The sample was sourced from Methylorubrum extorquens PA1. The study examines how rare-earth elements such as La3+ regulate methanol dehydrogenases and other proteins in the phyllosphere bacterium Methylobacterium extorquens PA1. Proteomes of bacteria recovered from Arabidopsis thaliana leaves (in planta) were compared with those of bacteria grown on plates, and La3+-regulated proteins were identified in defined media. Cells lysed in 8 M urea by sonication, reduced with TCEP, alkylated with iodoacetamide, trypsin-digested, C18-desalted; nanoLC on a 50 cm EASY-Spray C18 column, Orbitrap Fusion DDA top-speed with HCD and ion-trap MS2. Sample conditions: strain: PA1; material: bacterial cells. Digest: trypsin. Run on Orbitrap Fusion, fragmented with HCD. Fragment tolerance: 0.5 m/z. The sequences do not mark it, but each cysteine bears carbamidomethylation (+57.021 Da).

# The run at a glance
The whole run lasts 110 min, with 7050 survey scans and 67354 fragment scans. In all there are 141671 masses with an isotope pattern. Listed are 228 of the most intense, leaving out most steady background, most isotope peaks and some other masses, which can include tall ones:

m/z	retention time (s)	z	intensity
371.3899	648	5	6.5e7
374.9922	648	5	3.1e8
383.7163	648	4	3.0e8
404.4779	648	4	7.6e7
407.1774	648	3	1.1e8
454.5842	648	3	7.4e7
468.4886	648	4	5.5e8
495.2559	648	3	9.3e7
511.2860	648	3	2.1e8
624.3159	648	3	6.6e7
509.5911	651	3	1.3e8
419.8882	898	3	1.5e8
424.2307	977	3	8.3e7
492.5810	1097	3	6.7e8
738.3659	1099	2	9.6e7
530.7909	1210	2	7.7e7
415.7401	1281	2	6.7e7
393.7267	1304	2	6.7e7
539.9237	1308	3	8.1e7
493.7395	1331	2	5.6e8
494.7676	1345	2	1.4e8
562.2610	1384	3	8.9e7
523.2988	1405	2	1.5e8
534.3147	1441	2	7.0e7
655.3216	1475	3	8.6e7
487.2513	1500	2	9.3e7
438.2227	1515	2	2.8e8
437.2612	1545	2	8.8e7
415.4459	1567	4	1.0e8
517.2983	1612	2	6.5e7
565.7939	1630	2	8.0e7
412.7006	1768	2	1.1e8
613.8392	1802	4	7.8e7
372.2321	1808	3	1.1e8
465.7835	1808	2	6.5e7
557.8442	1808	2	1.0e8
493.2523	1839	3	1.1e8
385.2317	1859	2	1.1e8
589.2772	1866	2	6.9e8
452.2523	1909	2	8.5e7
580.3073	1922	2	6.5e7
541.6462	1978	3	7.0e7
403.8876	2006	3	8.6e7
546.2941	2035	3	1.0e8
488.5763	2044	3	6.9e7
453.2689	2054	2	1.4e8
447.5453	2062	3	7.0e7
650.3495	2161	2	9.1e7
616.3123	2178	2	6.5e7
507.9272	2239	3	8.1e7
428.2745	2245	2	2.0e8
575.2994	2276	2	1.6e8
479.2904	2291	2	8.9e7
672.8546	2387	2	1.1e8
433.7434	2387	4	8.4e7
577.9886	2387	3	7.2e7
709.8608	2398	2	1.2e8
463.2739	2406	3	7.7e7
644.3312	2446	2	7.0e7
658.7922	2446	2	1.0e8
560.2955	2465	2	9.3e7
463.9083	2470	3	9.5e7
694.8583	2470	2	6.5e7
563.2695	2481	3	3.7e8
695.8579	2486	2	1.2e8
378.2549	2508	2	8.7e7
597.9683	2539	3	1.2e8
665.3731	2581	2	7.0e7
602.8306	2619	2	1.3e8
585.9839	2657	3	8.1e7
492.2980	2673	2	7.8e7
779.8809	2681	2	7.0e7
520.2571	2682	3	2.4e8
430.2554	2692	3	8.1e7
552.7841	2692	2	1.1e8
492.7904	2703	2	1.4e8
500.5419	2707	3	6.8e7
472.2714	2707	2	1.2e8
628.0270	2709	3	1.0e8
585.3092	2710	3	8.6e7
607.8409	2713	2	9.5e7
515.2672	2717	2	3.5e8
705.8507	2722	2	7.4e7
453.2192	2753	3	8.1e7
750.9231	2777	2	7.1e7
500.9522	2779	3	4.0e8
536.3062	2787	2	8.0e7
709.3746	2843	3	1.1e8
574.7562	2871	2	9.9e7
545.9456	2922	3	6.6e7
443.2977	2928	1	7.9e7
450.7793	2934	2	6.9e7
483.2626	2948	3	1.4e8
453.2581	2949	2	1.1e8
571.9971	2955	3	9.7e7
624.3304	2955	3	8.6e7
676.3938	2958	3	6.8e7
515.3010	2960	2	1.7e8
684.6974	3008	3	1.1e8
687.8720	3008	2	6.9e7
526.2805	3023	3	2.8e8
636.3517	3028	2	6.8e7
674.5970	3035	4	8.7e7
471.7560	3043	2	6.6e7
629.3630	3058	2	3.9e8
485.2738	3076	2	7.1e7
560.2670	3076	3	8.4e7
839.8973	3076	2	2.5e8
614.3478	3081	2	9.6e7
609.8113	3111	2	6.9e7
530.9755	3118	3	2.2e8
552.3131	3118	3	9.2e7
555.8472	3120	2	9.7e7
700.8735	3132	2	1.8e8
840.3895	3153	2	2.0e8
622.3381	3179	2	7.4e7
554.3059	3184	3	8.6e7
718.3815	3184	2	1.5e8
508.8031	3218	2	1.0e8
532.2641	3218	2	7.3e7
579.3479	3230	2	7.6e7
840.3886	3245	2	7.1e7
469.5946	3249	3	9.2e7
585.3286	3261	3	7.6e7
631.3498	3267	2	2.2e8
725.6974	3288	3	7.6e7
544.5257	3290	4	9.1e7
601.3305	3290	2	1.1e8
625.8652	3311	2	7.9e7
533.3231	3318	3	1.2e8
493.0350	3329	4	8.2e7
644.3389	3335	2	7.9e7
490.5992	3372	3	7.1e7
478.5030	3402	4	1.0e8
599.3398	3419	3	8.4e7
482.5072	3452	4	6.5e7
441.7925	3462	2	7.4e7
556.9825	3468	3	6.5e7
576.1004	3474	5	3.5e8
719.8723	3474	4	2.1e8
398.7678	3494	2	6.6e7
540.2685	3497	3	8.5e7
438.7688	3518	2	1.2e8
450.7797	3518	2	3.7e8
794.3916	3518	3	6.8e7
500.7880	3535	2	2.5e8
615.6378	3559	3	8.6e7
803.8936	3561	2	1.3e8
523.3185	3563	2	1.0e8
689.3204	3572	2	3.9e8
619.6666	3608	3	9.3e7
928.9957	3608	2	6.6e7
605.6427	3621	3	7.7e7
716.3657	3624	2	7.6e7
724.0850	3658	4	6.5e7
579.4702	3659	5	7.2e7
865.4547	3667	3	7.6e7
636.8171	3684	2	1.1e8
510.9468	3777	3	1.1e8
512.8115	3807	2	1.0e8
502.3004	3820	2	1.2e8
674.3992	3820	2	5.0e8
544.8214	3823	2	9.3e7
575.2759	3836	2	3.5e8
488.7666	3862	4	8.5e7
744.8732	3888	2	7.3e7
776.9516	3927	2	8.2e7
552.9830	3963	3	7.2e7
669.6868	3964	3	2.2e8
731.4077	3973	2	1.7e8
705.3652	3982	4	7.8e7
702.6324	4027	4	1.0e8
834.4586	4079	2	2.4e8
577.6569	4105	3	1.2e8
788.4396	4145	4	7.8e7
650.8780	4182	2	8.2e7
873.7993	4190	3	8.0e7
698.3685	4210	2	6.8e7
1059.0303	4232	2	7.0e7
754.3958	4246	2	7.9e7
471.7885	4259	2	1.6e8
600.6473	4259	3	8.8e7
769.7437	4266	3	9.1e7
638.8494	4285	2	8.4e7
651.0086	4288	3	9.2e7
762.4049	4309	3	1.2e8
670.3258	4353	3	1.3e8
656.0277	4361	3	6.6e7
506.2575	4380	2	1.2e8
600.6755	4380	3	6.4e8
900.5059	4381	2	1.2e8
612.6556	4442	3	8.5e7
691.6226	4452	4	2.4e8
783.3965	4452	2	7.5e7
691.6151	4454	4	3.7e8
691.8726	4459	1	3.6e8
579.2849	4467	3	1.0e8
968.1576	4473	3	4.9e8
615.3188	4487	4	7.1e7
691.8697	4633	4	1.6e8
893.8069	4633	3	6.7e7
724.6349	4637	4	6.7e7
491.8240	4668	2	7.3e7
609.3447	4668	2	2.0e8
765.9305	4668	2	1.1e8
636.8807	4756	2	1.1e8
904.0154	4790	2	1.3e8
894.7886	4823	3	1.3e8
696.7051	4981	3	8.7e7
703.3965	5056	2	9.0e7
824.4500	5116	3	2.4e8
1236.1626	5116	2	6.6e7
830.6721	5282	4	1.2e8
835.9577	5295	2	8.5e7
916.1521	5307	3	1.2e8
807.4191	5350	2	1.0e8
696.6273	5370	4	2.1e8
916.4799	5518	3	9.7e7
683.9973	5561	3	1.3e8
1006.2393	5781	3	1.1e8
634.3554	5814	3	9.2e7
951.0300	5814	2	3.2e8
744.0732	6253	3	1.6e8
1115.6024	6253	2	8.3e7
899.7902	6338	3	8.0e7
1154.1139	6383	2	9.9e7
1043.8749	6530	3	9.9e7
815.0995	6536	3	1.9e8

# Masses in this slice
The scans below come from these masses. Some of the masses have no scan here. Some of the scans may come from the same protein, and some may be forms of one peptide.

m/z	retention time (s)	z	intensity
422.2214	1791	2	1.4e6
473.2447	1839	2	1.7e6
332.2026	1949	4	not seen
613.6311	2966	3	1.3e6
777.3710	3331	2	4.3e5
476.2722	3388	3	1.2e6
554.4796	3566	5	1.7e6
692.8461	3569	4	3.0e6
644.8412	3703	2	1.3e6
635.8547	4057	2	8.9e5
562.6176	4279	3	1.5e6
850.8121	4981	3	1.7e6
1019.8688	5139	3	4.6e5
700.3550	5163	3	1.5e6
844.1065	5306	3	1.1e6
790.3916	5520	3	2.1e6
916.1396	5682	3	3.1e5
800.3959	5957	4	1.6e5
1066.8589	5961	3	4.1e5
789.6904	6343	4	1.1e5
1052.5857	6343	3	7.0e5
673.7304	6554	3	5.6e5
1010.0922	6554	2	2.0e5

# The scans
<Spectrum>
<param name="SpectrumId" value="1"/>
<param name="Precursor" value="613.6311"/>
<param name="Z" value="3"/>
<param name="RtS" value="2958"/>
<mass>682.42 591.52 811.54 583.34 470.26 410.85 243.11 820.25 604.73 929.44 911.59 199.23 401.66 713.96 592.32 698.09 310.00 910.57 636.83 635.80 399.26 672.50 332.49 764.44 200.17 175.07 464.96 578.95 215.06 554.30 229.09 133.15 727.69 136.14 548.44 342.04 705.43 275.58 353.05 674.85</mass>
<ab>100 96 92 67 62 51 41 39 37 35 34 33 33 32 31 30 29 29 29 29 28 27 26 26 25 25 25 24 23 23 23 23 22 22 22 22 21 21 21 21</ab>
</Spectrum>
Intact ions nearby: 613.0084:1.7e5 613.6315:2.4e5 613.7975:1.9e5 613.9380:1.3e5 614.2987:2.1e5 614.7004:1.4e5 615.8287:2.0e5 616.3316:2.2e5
Annotated peaks: y3 +CYK = 470.26; y4 +I = 583.34; y6 +EV = 811.54; y7 +V = 910.57; y10^2 +DCS = 636.83; y11^2 +A = 672.50; b3 +ERI = 399.26; b8 = 929.44; b6^2 or y5^2 = 342.04; y5 or b6 = 682.42; imm(Y) = 136.14
Possible peptides:
* ERIPADCSVEVICYK (firm, 99%)
Protein: a variant or close relative of Peptidase (TK0001_5385, A0A2N9AXB6, Methylorubrum extorquens)

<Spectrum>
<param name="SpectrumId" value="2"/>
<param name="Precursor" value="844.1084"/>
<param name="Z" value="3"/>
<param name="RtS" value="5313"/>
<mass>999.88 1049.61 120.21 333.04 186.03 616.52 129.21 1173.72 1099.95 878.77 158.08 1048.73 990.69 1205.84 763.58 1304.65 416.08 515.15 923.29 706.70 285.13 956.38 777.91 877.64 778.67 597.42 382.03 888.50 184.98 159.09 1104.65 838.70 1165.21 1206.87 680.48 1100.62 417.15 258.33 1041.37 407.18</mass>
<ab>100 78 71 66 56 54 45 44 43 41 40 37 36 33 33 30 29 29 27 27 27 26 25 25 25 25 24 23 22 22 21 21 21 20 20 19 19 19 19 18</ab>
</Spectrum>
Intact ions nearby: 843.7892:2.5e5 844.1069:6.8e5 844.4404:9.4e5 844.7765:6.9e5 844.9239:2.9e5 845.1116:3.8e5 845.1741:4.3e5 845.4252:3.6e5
Annotated peaks: y6 = 616.52; y7 +F = 763.58; y10 +LGG = 990.69; y12 +GG = 1104.65; y13 +T = 1205.84; y14 +V = 1304.65; y16^2 +HL = 777.91; y20^2 = 956.38; y21^2 +S = 999.88; y23^2 +TV = 1099.95; b2 +NA = 186.03; a2 = 158.08; y9 or b9 = 877.64; imm(F) = 120.21; y13+i = 1206.87
Possible peptides:
* NAFTVSAEGVHLVTGGLGGFGIEAAR (firm, 99%)
Protein: SDR family NAD(P)-dependent oxidoreductase (KEC54_10655, A0AAX3WK37, Methylorubrum extorquens)

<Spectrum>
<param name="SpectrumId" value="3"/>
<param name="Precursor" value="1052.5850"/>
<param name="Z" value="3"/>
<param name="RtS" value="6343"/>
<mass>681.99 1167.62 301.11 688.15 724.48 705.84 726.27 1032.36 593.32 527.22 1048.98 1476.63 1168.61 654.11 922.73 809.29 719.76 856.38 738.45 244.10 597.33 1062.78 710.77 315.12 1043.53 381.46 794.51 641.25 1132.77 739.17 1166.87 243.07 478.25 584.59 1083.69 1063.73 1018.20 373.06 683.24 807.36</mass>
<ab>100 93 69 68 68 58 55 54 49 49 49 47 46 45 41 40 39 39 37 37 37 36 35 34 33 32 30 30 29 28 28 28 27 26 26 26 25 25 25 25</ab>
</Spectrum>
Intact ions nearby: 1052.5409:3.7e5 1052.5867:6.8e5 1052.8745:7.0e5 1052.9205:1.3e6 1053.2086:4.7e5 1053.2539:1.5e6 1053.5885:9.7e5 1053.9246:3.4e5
Annotated peaks: y2 +PK = 244.10; y3 +A = 315.12; y5 +VI = 527.22; y11 = 1167.62; y11^2 = 584.59; b11 = 1062.78; b14^2 +QDG = 681.99; b15^2 +L = 738.45; b21^2 = 1043.53; b11+i = 1063.73; y11+i = 1168.61
Possible peptides:
* LAGVIHGAMVLQDGLISAIEPETLEAVIAPK (good, 90%)
Protein: SDR family NAD(P)-dependent oxidoreductase (KEC54_10655, A0AAX3WK37, Methylorubrum extorquens)

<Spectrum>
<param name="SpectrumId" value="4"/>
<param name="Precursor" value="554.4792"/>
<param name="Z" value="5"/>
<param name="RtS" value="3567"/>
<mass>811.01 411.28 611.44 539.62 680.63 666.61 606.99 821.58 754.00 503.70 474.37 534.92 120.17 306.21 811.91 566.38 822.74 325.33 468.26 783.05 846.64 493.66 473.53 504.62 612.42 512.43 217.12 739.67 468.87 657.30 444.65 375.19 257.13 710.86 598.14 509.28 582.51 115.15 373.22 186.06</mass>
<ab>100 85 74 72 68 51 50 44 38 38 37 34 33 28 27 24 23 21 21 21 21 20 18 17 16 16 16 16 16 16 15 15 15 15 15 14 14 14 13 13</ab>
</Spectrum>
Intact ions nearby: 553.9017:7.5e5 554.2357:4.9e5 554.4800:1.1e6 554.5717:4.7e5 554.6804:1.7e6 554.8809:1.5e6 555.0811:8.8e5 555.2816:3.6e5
Annotated peaks: y3 +LSR = 375.19; y4 +V = 474.37; y5 +H = 611.44; y5^2 = 306.21; y7 +PI = 821.58; y7^2 = 411.28; y8^2 +N = 468.26; y10^2 +AA = 539.62; b9^2 = 534.92; b11^2 +SG = 606.99; b12^2 +F = 680.63; b13^2 +F = 754.00; b15^2 +GG = 811.01; b16^2 +A = 846.64; imm(F) = 120.17; y5+i = 612.42; y7+i = 822.74
Possible peptides:
* VTCADRDLHSGFFGGAAANPIHVLSR (good, 90%)
Protein: Peptidase (TK0001_5385, A0A2N9AXB6, Methylorubrum extorquens)

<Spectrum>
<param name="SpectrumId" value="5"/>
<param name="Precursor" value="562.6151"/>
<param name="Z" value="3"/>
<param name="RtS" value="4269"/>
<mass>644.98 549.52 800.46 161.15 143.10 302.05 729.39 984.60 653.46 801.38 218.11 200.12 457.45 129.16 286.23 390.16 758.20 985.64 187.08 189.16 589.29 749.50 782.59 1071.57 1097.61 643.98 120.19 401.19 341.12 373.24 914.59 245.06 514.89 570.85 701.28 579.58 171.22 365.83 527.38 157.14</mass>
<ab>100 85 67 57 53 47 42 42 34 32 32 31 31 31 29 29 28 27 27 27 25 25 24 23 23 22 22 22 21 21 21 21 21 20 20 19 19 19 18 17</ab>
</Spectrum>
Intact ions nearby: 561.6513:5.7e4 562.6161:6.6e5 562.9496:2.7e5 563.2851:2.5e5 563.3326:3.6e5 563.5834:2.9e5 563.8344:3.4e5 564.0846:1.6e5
Annotated peaks: y3 +WGK = 390.16; y4 +H = 527.38; y6 +AM = 729.39; y7 +A = 800.46; y7^2 = 401.19; y8^2 +I = 457.45; y9 +A = 984.60; y10 +I = 1097.61; y10^2 = 549.52; y14^2 = 749.50; b2 +TS = 189.16; b6 = 589.29; b11^2 = 514.89; y1-H2O = 129.16; y3-NH3 = 373.24; a2 = 161.15; y7+i = 801.38; y9+i = 985.64
Possible peptides:
* TSDEGVIAIAAMHWGK (firm, 99%)
Protein: SDR family NAD(P)-dependent oxidoreductase (KEC54_10655, A0AAX3WK37, Methylorubrum extorquens)

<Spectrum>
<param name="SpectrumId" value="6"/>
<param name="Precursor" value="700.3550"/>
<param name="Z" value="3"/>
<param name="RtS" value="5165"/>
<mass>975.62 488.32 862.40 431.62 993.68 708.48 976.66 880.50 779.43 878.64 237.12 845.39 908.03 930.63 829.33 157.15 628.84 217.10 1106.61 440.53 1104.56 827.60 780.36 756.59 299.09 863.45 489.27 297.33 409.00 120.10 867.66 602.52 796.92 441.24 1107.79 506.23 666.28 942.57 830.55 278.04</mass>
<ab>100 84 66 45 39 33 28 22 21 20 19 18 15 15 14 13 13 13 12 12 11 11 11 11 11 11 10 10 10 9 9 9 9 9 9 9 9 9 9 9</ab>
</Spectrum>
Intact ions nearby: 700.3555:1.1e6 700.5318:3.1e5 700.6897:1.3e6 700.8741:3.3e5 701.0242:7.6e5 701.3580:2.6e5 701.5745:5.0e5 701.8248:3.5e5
Annotated peaks: y4 = 488.32; y7 +FNE = 878.64; y8 +P = 975.62; y9 +M = 1106.61; b2 +HV = 237.12; b7 = 708.48; b8 +A = 779.43; b9 +T = 880.50; b10 +L = 993.68; b12-H2O^2 = 602.52; imm(F) = 120.10; y4+i = 489.27; b8+i = 780.36; y8+i = 976.66; y9+i = 1107.79
Possible peptides:
* HVGDLDAATLMPFNELVEK (firm, 99%)
Protein: SDR family NAD(P)-dependent oxidoreductase (KEC54_10655, A0AAX3WK37, Methylorubrum extorquens)

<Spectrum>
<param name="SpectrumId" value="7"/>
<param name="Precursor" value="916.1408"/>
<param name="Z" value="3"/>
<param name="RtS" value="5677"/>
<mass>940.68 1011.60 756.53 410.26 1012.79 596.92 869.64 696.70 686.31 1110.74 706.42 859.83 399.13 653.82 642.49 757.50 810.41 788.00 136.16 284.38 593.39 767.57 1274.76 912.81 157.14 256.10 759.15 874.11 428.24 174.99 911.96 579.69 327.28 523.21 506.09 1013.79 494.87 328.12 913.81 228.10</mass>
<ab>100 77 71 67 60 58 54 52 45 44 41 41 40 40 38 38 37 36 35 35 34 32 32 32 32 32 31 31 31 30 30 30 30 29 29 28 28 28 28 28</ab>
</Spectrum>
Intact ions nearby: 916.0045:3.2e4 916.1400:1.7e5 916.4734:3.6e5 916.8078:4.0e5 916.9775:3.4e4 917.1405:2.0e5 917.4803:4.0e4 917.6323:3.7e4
Annotated peaks: y6 = 642.49; y7 +N = 756.53; y8 +I = 869.64; y9 +A = 940.68; y10 +A = 1011.60; y11 +V = 1110.74; b6 = 593.39; b7 +L = 706.42; b14^2 = 696.70; a2 or y1-H2O = 157.14; b5 or y10^2 = 506.09; imm(Y) = 136.16; y7+i = 757.50; y10+i = 1012.79
Possible peptides:
* SPSYASLGGDQQAESGTVAAINIGALLR (good, 90%)
Protein: SDR family NAD(P)-dependent oxidoreductase (KEC54_10655, A0AAX3WK37, Methylorubrum extorquens)

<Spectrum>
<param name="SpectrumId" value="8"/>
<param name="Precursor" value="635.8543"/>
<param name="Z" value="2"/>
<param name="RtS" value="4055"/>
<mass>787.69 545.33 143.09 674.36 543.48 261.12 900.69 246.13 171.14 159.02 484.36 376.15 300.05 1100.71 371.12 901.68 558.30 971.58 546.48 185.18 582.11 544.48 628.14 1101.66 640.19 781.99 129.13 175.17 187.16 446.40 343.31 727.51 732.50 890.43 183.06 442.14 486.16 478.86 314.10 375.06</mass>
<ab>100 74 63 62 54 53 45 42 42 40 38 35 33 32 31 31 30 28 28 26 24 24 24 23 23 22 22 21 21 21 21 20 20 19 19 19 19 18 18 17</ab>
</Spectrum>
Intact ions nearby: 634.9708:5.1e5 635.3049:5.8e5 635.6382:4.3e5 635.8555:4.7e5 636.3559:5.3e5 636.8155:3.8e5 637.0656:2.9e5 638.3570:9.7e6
Annotated peaks: y1 +R = 175.17; y2 +A = 246.13; y3 +E = 375.06; y5 +GI = 545.33; y6 +E = 674.36; y7 +I = 787.69; y8 +L = 900.69; y9 +A = 971.58; y9^2 = 486.16; y10 +E = 1100.71; b2 +AV = 171.14; b3 +E = 300.05; b4 +A = 371.12; b5 +L = 484.36; a2 = 143.09; a4 = 343.31; y5+i = 546.48; y8+i = 901.68; y10+i = 1101.66
Possible peptides:
* AVEALIEGIEAR (firm, 99%)
Protein: SDR family NAD(P)-dependent oxidoreductase (KEC54_10655, A0AAX3WK37, Methylorubrum extorquens)

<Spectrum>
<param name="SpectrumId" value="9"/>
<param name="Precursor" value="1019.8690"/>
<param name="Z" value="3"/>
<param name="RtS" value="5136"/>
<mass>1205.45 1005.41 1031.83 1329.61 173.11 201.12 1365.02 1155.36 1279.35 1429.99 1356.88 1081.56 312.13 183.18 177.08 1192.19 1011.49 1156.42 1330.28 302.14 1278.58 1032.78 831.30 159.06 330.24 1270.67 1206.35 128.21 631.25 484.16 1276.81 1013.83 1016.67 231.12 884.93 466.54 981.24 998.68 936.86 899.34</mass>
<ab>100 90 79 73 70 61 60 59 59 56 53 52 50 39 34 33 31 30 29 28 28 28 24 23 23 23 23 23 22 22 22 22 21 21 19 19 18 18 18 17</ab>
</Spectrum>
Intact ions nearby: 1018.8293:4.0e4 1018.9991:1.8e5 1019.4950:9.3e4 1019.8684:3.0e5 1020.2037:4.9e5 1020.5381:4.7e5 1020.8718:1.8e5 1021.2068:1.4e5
Annotated peaks: y2 +SA = 177.08; y20^2 = 1031.83; y21^2 +V = 1081.56; y23^2 +TF = 1205.45; y24^2 +F = 1278.58; y25^2 +T = 1329.61; y26^2 +A = 1365.02; b2 +VT = 201.12; b3 +E = 330.24; y2-H2O = 159.06; b2-H2O = 183.18; b3-H2O = 312.13; b5-H2O = 484.16; b6-H2O = 631.25; a2 = 173.11; a3 = 302.14; precursor-H2O^3 = 1013.83
Possible peptides:
* VTEATFTFVAIDEVGRPRPIPVEGEVASA (good, 90%)
Protein: Acyl-CoA thioesterase (BK022_23080, A0A1S1NVY9, Methylorubrum extorquens)

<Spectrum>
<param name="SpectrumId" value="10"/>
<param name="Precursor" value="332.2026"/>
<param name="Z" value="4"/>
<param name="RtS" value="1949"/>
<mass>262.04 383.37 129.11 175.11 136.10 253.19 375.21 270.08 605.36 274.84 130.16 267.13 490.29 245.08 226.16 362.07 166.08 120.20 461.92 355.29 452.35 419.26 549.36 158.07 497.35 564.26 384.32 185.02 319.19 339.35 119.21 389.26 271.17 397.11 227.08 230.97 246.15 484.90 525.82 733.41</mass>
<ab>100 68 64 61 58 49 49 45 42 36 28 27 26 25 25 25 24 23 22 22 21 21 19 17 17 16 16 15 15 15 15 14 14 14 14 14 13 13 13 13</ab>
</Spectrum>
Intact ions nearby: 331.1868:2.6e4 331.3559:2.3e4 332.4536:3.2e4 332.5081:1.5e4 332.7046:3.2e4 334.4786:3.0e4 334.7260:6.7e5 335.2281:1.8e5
Annotated peaks: y1 +R = 175.11; y2 +S = 262.04; y3 +I = 375.21; y4 +D = 490.29; y5 +D = 605.36; y6 +K = 733.41; b3 +ILR = 383.37; b7^2 = 419.26; y1-NH3 = 158.07; a3 = 355.29; b3+i = 384.32
Possible peptides:
* ILRLPKDDISR (firm, 99%)
Protein: SDR family NAD(P)-dependent oxidoreductase (KEC54_10655, A0AAX3WK37, Methylorubrum extorquens)

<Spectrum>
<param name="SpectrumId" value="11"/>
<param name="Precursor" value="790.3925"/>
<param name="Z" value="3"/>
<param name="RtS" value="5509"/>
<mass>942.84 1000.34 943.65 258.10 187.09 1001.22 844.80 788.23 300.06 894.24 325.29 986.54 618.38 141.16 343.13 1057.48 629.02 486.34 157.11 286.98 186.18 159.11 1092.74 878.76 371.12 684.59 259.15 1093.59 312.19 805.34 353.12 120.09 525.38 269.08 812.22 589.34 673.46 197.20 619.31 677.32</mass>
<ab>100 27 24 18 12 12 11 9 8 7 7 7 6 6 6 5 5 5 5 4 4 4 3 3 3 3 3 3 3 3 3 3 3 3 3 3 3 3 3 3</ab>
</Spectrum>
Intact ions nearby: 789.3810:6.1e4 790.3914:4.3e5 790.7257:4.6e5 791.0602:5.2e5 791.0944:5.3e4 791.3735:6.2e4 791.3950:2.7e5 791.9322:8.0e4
Annotated peaks: y5 = 618.38; y11^2 = 673.46; y13^2 +ND = 788.23; y14^2 +L = 844.80; y15^2 +V = 894.24; y16^2 +P = 942.84; y17^2 +D = 1000.34; b2 +AD = 187.09; b3 +A = 258.10; b4 +L = 371.12; y1-H2O = 157.11; b4-H2O = 353.12; a2 = 159.11; y5+i = 619.31
Possible peptides:
* ADALDPVLNDIDRDLDNSLER (good, 90%)
Protein: Peptidase (TK0001_5385, A0A2N9AXB6, Methylorubrum extorquens)

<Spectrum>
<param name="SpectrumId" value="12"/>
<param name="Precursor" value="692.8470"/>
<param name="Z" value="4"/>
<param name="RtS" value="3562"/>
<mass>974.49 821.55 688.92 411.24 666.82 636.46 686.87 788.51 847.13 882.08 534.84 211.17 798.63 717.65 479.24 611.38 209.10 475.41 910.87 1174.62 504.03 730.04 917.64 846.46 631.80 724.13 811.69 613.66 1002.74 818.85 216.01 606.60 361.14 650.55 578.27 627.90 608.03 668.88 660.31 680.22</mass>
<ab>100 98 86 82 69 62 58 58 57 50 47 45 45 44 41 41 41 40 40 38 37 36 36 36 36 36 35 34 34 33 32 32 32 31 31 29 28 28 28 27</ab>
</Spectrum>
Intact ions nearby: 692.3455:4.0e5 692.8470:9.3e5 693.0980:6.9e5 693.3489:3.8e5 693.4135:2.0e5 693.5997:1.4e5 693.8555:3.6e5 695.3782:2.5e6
Same neutral mass as scan 4, at another charge and at about the same time. Shared peaks include that scan's b9^2, b12^2, b16^2, y5 and y7.
Annotated peaks: y5 = 611.38; y7 +PI = 821.55; y9^2 +AN = 504.03; y13^2 = 631.80; y18^3 = 613.66; b3 +VTC = 361.14; b9^2 = 534.84; b10^2 +S = 578.27; b12^2 +GF = 680.22; b16^2 = 846.46; b17^2 +A = 882.08; b18^2 +A = 917.64; b19^2 +N = 974.49
Possible peptides:
* VTCADRDLHSGFFGGAAANPIHVLSR (firm, 99%)
Protein: Peptidase (TK0001_5385, A0A2N9AXB6, Methylorubrum extorquens)

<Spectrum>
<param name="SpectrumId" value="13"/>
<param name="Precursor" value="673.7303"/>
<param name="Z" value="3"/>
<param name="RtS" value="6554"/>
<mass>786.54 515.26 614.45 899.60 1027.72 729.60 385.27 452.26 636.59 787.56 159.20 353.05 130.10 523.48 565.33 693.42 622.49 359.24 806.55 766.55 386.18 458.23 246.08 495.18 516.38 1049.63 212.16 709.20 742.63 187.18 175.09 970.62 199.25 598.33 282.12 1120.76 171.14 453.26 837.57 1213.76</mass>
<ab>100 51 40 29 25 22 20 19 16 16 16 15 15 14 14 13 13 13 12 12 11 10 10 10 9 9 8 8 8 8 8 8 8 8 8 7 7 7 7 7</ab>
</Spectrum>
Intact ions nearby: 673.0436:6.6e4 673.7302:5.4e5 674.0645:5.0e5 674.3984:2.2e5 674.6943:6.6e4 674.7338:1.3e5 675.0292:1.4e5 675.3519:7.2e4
Annotated peaks: y1 +R = 175.09; y2 +A = 246.08; y3 +L = 359.24; y4 +V = 458.23; y5 +G = 515.26; y6 +V = 614.45; y7 +D = 729.60; y8 +G = 786.54; y9 +I = 899.60; y10 +A = 970.62; y11 +G = 1027.72; y12 +W = 1213.76; b2 +LG = 171.14; b5 +LPA = 452.26; b6 +L = 565.33; b7 +A = 636.59; b9 +VA = 806.55; b11 +WG = 1049.63; b12 +A = 1120.76; y12-H2O^2 = 598.33; imm(W) = 159.20; b5+i = 453.26; y5+i = 516.38; y8+i = 787.56
Possible peptides:
* LGLPALAVAWGAIGDVGVLAR (firm, 99%)
Protein: SDR family NAD(P)-dependent oxidoreductase (KEC54_10655, A0AAX3WK37, Methylorubrum extorquens)

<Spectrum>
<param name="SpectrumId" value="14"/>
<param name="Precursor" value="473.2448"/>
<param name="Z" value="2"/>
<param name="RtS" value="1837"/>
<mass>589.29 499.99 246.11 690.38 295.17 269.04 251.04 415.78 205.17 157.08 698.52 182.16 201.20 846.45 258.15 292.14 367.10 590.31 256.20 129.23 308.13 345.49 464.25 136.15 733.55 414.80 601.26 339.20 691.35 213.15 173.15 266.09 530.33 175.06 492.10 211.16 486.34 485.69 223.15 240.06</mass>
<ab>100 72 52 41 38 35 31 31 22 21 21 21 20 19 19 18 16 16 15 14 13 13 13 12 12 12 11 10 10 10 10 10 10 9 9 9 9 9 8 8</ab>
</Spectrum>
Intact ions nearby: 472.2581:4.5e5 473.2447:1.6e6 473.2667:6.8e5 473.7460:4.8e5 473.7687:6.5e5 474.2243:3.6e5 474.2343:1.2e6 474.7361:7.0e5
Annotated peaks: y1 +R = 175.06; y2 +A = 246.11; y4 +MD = 492.10; y5 +P = 589.29; y5^2 = 295.17; y6 +T = 690.38; y8 +GV = 846.45; b2 +VG = 157.08; b3 +V = 256.20; b4-H2O = 339.20; a2 = 129.23; precursor-H2O^2 = 464.25; y5+i = 590.31; y6+i = 691.35
Possible peptides:
* VGVTPMDAR (firm, 99%)
Protein: SDR family NAD(P)-dependent oxidoreductase (KEC54_10655, A0AAX3WK37, Methylorubrum extorquens)

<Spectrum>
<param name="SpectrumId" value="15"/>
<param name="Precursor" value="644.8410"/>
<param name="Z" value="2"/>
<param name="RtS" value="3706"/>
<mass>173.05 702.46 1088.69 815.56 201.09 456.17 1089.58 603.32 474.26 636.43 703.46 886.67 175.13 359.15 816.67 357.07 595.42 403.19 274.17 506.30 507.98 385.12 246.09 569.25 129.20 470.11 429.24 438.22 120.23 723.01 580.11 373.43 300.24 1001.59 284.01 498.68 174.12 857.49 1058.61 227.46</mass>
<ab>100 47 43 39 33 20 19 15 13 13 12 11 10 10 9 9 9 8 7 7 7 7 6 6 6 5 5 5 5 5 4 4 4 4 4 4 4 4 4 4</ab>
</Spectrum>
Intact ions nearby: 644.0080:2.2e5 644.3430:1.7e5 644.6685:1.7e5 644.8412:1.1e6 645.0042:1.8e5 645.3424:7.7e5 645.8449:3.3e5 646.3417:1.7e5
Annotated peaks: y1 +R = 175.13; y2 +A = 246.09; y3 +I = 359.15; y5 +ED = 603.32; y6 +V = 702.46; y7 +I = 815.56; y8 +A = 886.67; y9 +D = 1001.59; y10 +S = 1088.69; b2 +TV = 201.09; b4 +SD = 403.19; b4-H2O = 385.12; b5-H2O = 456.17; b6-H2O = 569.25; a2 = 173.05; b5 or y4 = 474.26; y6+i = 703.46; y7+i = 816.67; y10+i = 1089.58
Possible peptides:
* TVSDAIVEDIAR (firm, 99%)
Protein: SDR family NAD(P)-dependent oxidoreductase (KEC54_10655, A0AAX3WK37, Methylorubrum extorquens)

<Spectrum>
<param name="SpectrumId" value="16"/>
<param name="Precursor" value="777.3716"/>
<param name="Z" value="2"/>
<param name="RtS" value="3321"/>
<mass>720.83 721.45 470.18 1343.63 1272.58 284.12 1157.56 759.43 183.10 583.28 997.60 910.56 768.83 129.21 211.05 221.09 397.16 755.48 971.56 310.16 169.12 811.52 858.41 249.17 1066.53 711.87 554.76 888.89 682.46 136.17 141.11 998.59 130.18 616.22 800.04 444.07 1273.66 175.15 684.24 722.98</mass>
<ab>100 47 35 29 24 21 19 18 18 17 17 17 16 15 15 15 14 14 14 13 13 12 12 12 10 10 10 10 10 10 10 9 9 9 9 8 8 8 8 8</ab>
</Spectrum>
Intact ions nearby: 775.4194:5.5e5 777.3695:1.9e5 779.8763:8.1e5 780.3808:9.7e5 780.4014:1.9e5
Relative to scan 1, the neutral mass is about 285.14 Da lighter. Shared peaks include scan 1's y3, y4, y6 and y7.
Annotated peaks: y2 +YK = 310.16; y3 +C = 470.18; y4 +I = 583.28; y5 +V = 682.46; y6 +E = 811.52; y7 +V = 910.56; y8 +S = 997.60; y9 +C = 1157.56; y10 +D = 1272.58; y11 +A = 1343.63; y12^2 +P = 720.83; b2 +IP = 211.05; b4 +AD = 397.16; b9 = 971.56; y1-H2O = 129.21; y12-H2O^2 = 711.87; b10-H2O = 1066.53; a2 = 183.10; imm(Y) = 136.17; y8+i = 998.59; y10+i = 1273.66
Possible peptides:
* IPADCSVEVICYK (firm, 99%)
Protein: Peptidase (TK0001_5385, A0A2N9AXB6, Methylorubrum extorquens)

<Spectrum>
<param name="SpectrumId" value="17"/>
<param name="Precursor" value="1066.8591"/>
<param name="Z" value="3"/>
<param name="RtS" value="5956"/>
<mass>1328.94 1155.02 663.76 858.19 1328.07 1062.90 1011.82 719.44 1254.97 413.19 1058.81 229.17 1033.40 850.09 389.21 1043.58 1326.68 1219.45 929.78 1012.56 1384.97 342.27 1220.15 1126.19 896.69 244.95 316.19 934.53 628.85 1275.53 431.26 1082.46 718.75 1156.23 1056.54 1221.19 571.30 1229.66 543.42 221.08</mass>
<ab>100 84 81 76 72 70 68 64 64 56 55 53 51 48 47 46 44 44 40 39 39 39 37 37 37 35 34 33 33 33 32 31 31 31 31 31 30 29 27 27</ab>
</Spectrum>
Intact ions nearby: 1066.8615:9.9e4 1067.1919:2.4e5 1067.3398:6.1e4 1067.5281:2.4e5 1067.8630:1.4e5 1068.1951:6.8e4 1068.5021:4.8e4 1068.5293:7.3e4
Annotated peaks: y10 = 1082.46; y11 +F = 1229.66; y12 +P = 1326.68; y15^2 +PYQ = 858.19; y20^2 = 1126.19; y21^2 +G = 1155.02; y22^2 +E = 1219.45; y23^2 +A = 1254.97; y24^2 +F = 1328.07; y25^2 +L = 1384.97; b2 +EV = 229.17; b4 +MA = 431.26
Possible peptides:
* EVMALFAEGGLRPLPYQPFAADETSDAFR (good, 90%)
Protein: SDR family NAD(P)-dependent oxidoreductase (KEC54_10655, A0AAX3WK37, Methylorubrum extorquens)

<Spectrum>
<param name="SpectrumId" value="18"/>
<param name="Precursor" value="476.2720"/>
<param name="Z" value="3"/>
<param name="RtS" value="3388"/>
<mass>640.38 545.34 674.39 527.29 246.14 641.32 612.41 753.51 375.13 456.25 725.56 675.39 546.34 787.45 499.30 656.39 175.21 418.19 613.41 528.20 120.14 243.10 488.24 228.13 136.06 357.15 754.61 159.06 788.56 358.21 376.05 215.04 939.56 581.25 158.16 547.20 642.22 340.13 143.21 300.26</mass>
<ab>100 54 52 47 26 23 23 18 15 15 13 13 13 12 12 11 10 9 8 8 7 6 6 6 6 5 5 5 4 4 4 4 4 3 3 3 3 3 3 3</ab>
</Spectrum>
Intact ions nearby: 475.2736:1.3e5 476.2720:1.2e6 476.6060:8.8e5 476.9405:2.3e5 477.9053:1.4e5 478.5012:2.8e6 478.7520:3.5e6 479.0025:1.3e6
Compared with scan 8, the neutral mass is about 156.10 Da heavier. Recurring here: scan 8's y1, y2, y3, y5, y6 and y7. Shifted by that mass: that scan's b3 to 456.25 (b4 here), b4 to 527.29 (b5 here), b5 to 640.38 (b6 here).
Annotated peaks: y1 +R = 175.21; y2 +A = 246.14; y3 +E = 375.13; y4 +I = 488.24; y5 +G = 545.34; y6 +E = 674.39; y7 +I = 787.45; b4 = 456.25; b5 +A = 527.29; b6 +L = 640.38; b7 +I = 753.51; b9 +EG = 939.56; y1-NH3 = 158.16; y3-H2O = 357.15; a5 = 499.30; a6 = 612.41; y3+i = 376.05; b5+i = 528.20; y5+i = 546.34; b6+i = 641.32; y6+i = 675.39; b7+i = 754.61; y7+i = 788.56
Possible peptides:
* RAVEALIEGIEAR (firm, 99%)
Protein: SDR family NAD(P)-dependent oxidoreductase (KEC54_10655, A0AAX3WK37, Methylorubrum extorquens)

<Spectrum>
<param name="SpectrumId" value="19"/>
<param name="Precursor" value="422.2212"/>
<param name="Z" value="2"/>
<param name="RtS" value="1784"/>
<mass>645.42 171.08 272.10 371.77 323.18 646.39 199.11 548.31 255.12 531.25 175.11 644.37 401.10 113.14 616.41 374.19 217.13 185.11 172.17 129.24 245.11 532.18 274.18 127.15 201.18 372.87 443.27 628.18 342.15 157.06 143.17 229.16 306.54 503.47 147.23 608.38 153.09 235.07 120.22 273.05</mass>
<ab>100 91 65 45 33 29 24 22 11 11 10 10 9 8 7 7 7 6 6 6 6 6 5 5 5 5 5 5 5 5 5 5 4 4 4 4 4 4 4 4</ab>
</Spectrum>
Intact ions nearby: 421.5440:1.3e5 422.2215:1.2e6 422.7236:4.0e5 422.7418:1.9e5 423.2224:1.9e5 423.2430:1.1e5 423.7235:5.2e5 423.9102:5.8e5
Annotated peaks: y1 +R = 175.11; y2 +P = 272.10; y3 +E = 401.10; y4 +F = 548.31; y5 +P = 645.42; y5^2 = 323.18; y6^2 +P = 371.77; b2 +TP = 199.11; b4 +PF = 443.27; y1-H2O = 157.06; y2-NH3 = 255.12; y4-NH3 = 531.25; a2 = 171.08; imm(F) = 120.22; y5+i = 646.39
Possible peptides:
* TPPFEPR (firm, 99%)
Protein: Peptidase (TK0001_5385, A0A2N9AXB6, Methylorubrum extorquens)

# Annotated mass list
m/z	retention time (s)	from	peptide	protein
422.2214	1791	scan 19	TPPFEPR	Peptidase (A0A2N9AXB6)
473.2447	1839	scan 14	VGVTPMDAR	SDR family NAD(P)-dependent oxidoreductase (A0AAX3WK37)
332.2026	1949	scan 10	ILRLPKDDISR	SDR family NAD(P)-dependent oxidoreductase (A0AAX3WK37)
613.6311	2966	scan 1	ERIPADCSVEVICYK	a variant or close relative of Peptidase (A0A2N9AXB6)
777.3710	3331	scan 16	IPADCSVEVICYK	Peptidase (A0A2N9AXB6)
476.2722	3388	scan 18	RAVEALIEGIEAR	SDR family NAD(P)-dependent oxidoreductase (A0AAX3WK37)
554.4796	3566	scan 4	VTCADRDLHSGFFGGAAANPIHVLSR	Peptidase (A0A2N9AXB6)
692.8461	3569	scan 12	VTCADRDLHSGFFGGAAANPIHVLSR	Peptidase (A0A2N9AXB6)
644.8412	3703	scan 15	TVSDAIVEDIAR	SDR family NAD(P)-dependent oxidoreductase (A0AAX3WK37)
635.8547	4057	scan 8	AVEALIEGIEAR	SDR family NAD(P)-dependent oxidoreductase (A0AAX3WK37)
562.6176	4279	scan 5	TSDEGVIAIAAMHWGK	SDR family NAD(P)-dependent oxidoreductase (A0AAX3WK37)
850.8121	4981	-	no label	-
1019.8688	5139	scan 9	VTEATFTFVAIDEVGRPRPIPVEGEVASA	Acyl-CoA thioesterase (A0A1S1NVY9)
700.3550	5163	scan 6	HVGDLDAATLMPFNELVEK	SDR family NAD(P)-dependent oxidoreductase (A0AAX3WK37)
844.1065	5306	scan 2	NAFTVSAEGVHLVTGGLGGFGIEAAR	SDR family NAD(P)-dependent oxidoreductase (A0AAX3WK37)
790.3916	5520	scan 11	ADALDPVLNDIDRDLDNSLER	Peptidase (A0A2N9AXB6)
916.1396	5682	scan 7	SPSYASLGGDQQAESGTVAAINIGALLR	SDR family NAD(P)-dependent oxidoreductase (A0AAX3WK37)
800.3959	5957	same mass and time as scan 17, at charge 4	EVMALFAEGGLRPLPYQPFAADETSDAFR	SDR family NAD(P)-dependent oxidoreductase (A0AAX3WK37)
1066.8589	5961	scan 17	EVMALFAEGGLRPLPYQPFAADETSDAFR	SDR family NAD(P)-dependent oxidoreductase (A0AAX3WK37)
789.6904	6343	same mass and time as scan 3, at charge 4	LAGVIHGAMVLQDGLISAIEPETLEAVIAPK	SDR family NAD(P)-dependent oxidoreductase (A0AAX3WK37)
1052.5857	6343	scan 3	LAGVIHGAMVLQDGLISAIEPETLEAVIAPK	SDR family NAD(P)-dependent oxidoreductase (A0AAX3WK37)
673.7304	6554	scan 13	LGLPALAVAWGAIGDVGVLAR	SDR family NAD(P)-dependent oxidoreductase (A0AAX3WK37)
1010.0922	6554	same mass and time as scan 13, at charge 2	LGLPALAVAWGAIGDVGVLAR	SDR family NAD(P)-dependent oxidoreductase (A0AAX3WK37)

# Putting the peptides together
- Scans 1, 4, 11, 12, 16 and 19: 5 peptides of Peptidase (TK0001_5385, A0A2N9AXB6, Methylorubrum extorquens) or of its close relatives.
- Scans 2, 3, 5, 6, 7, 8, 10, 13, 14, 15, 17 and 18: 12 peptides of SDR family NAD(P)-dependent oxidoreductase (KEC54_10655, A0AAX3WK37, Methylorubrum extorquens). These scans cover residues 2003-2031, 2058-2083, 2131-2143, 2147-2177, 2231-2251, 2263-2271, 2287-2302, 2312-2339, 2349-2371 and 2440-2458 of its 2468 residues.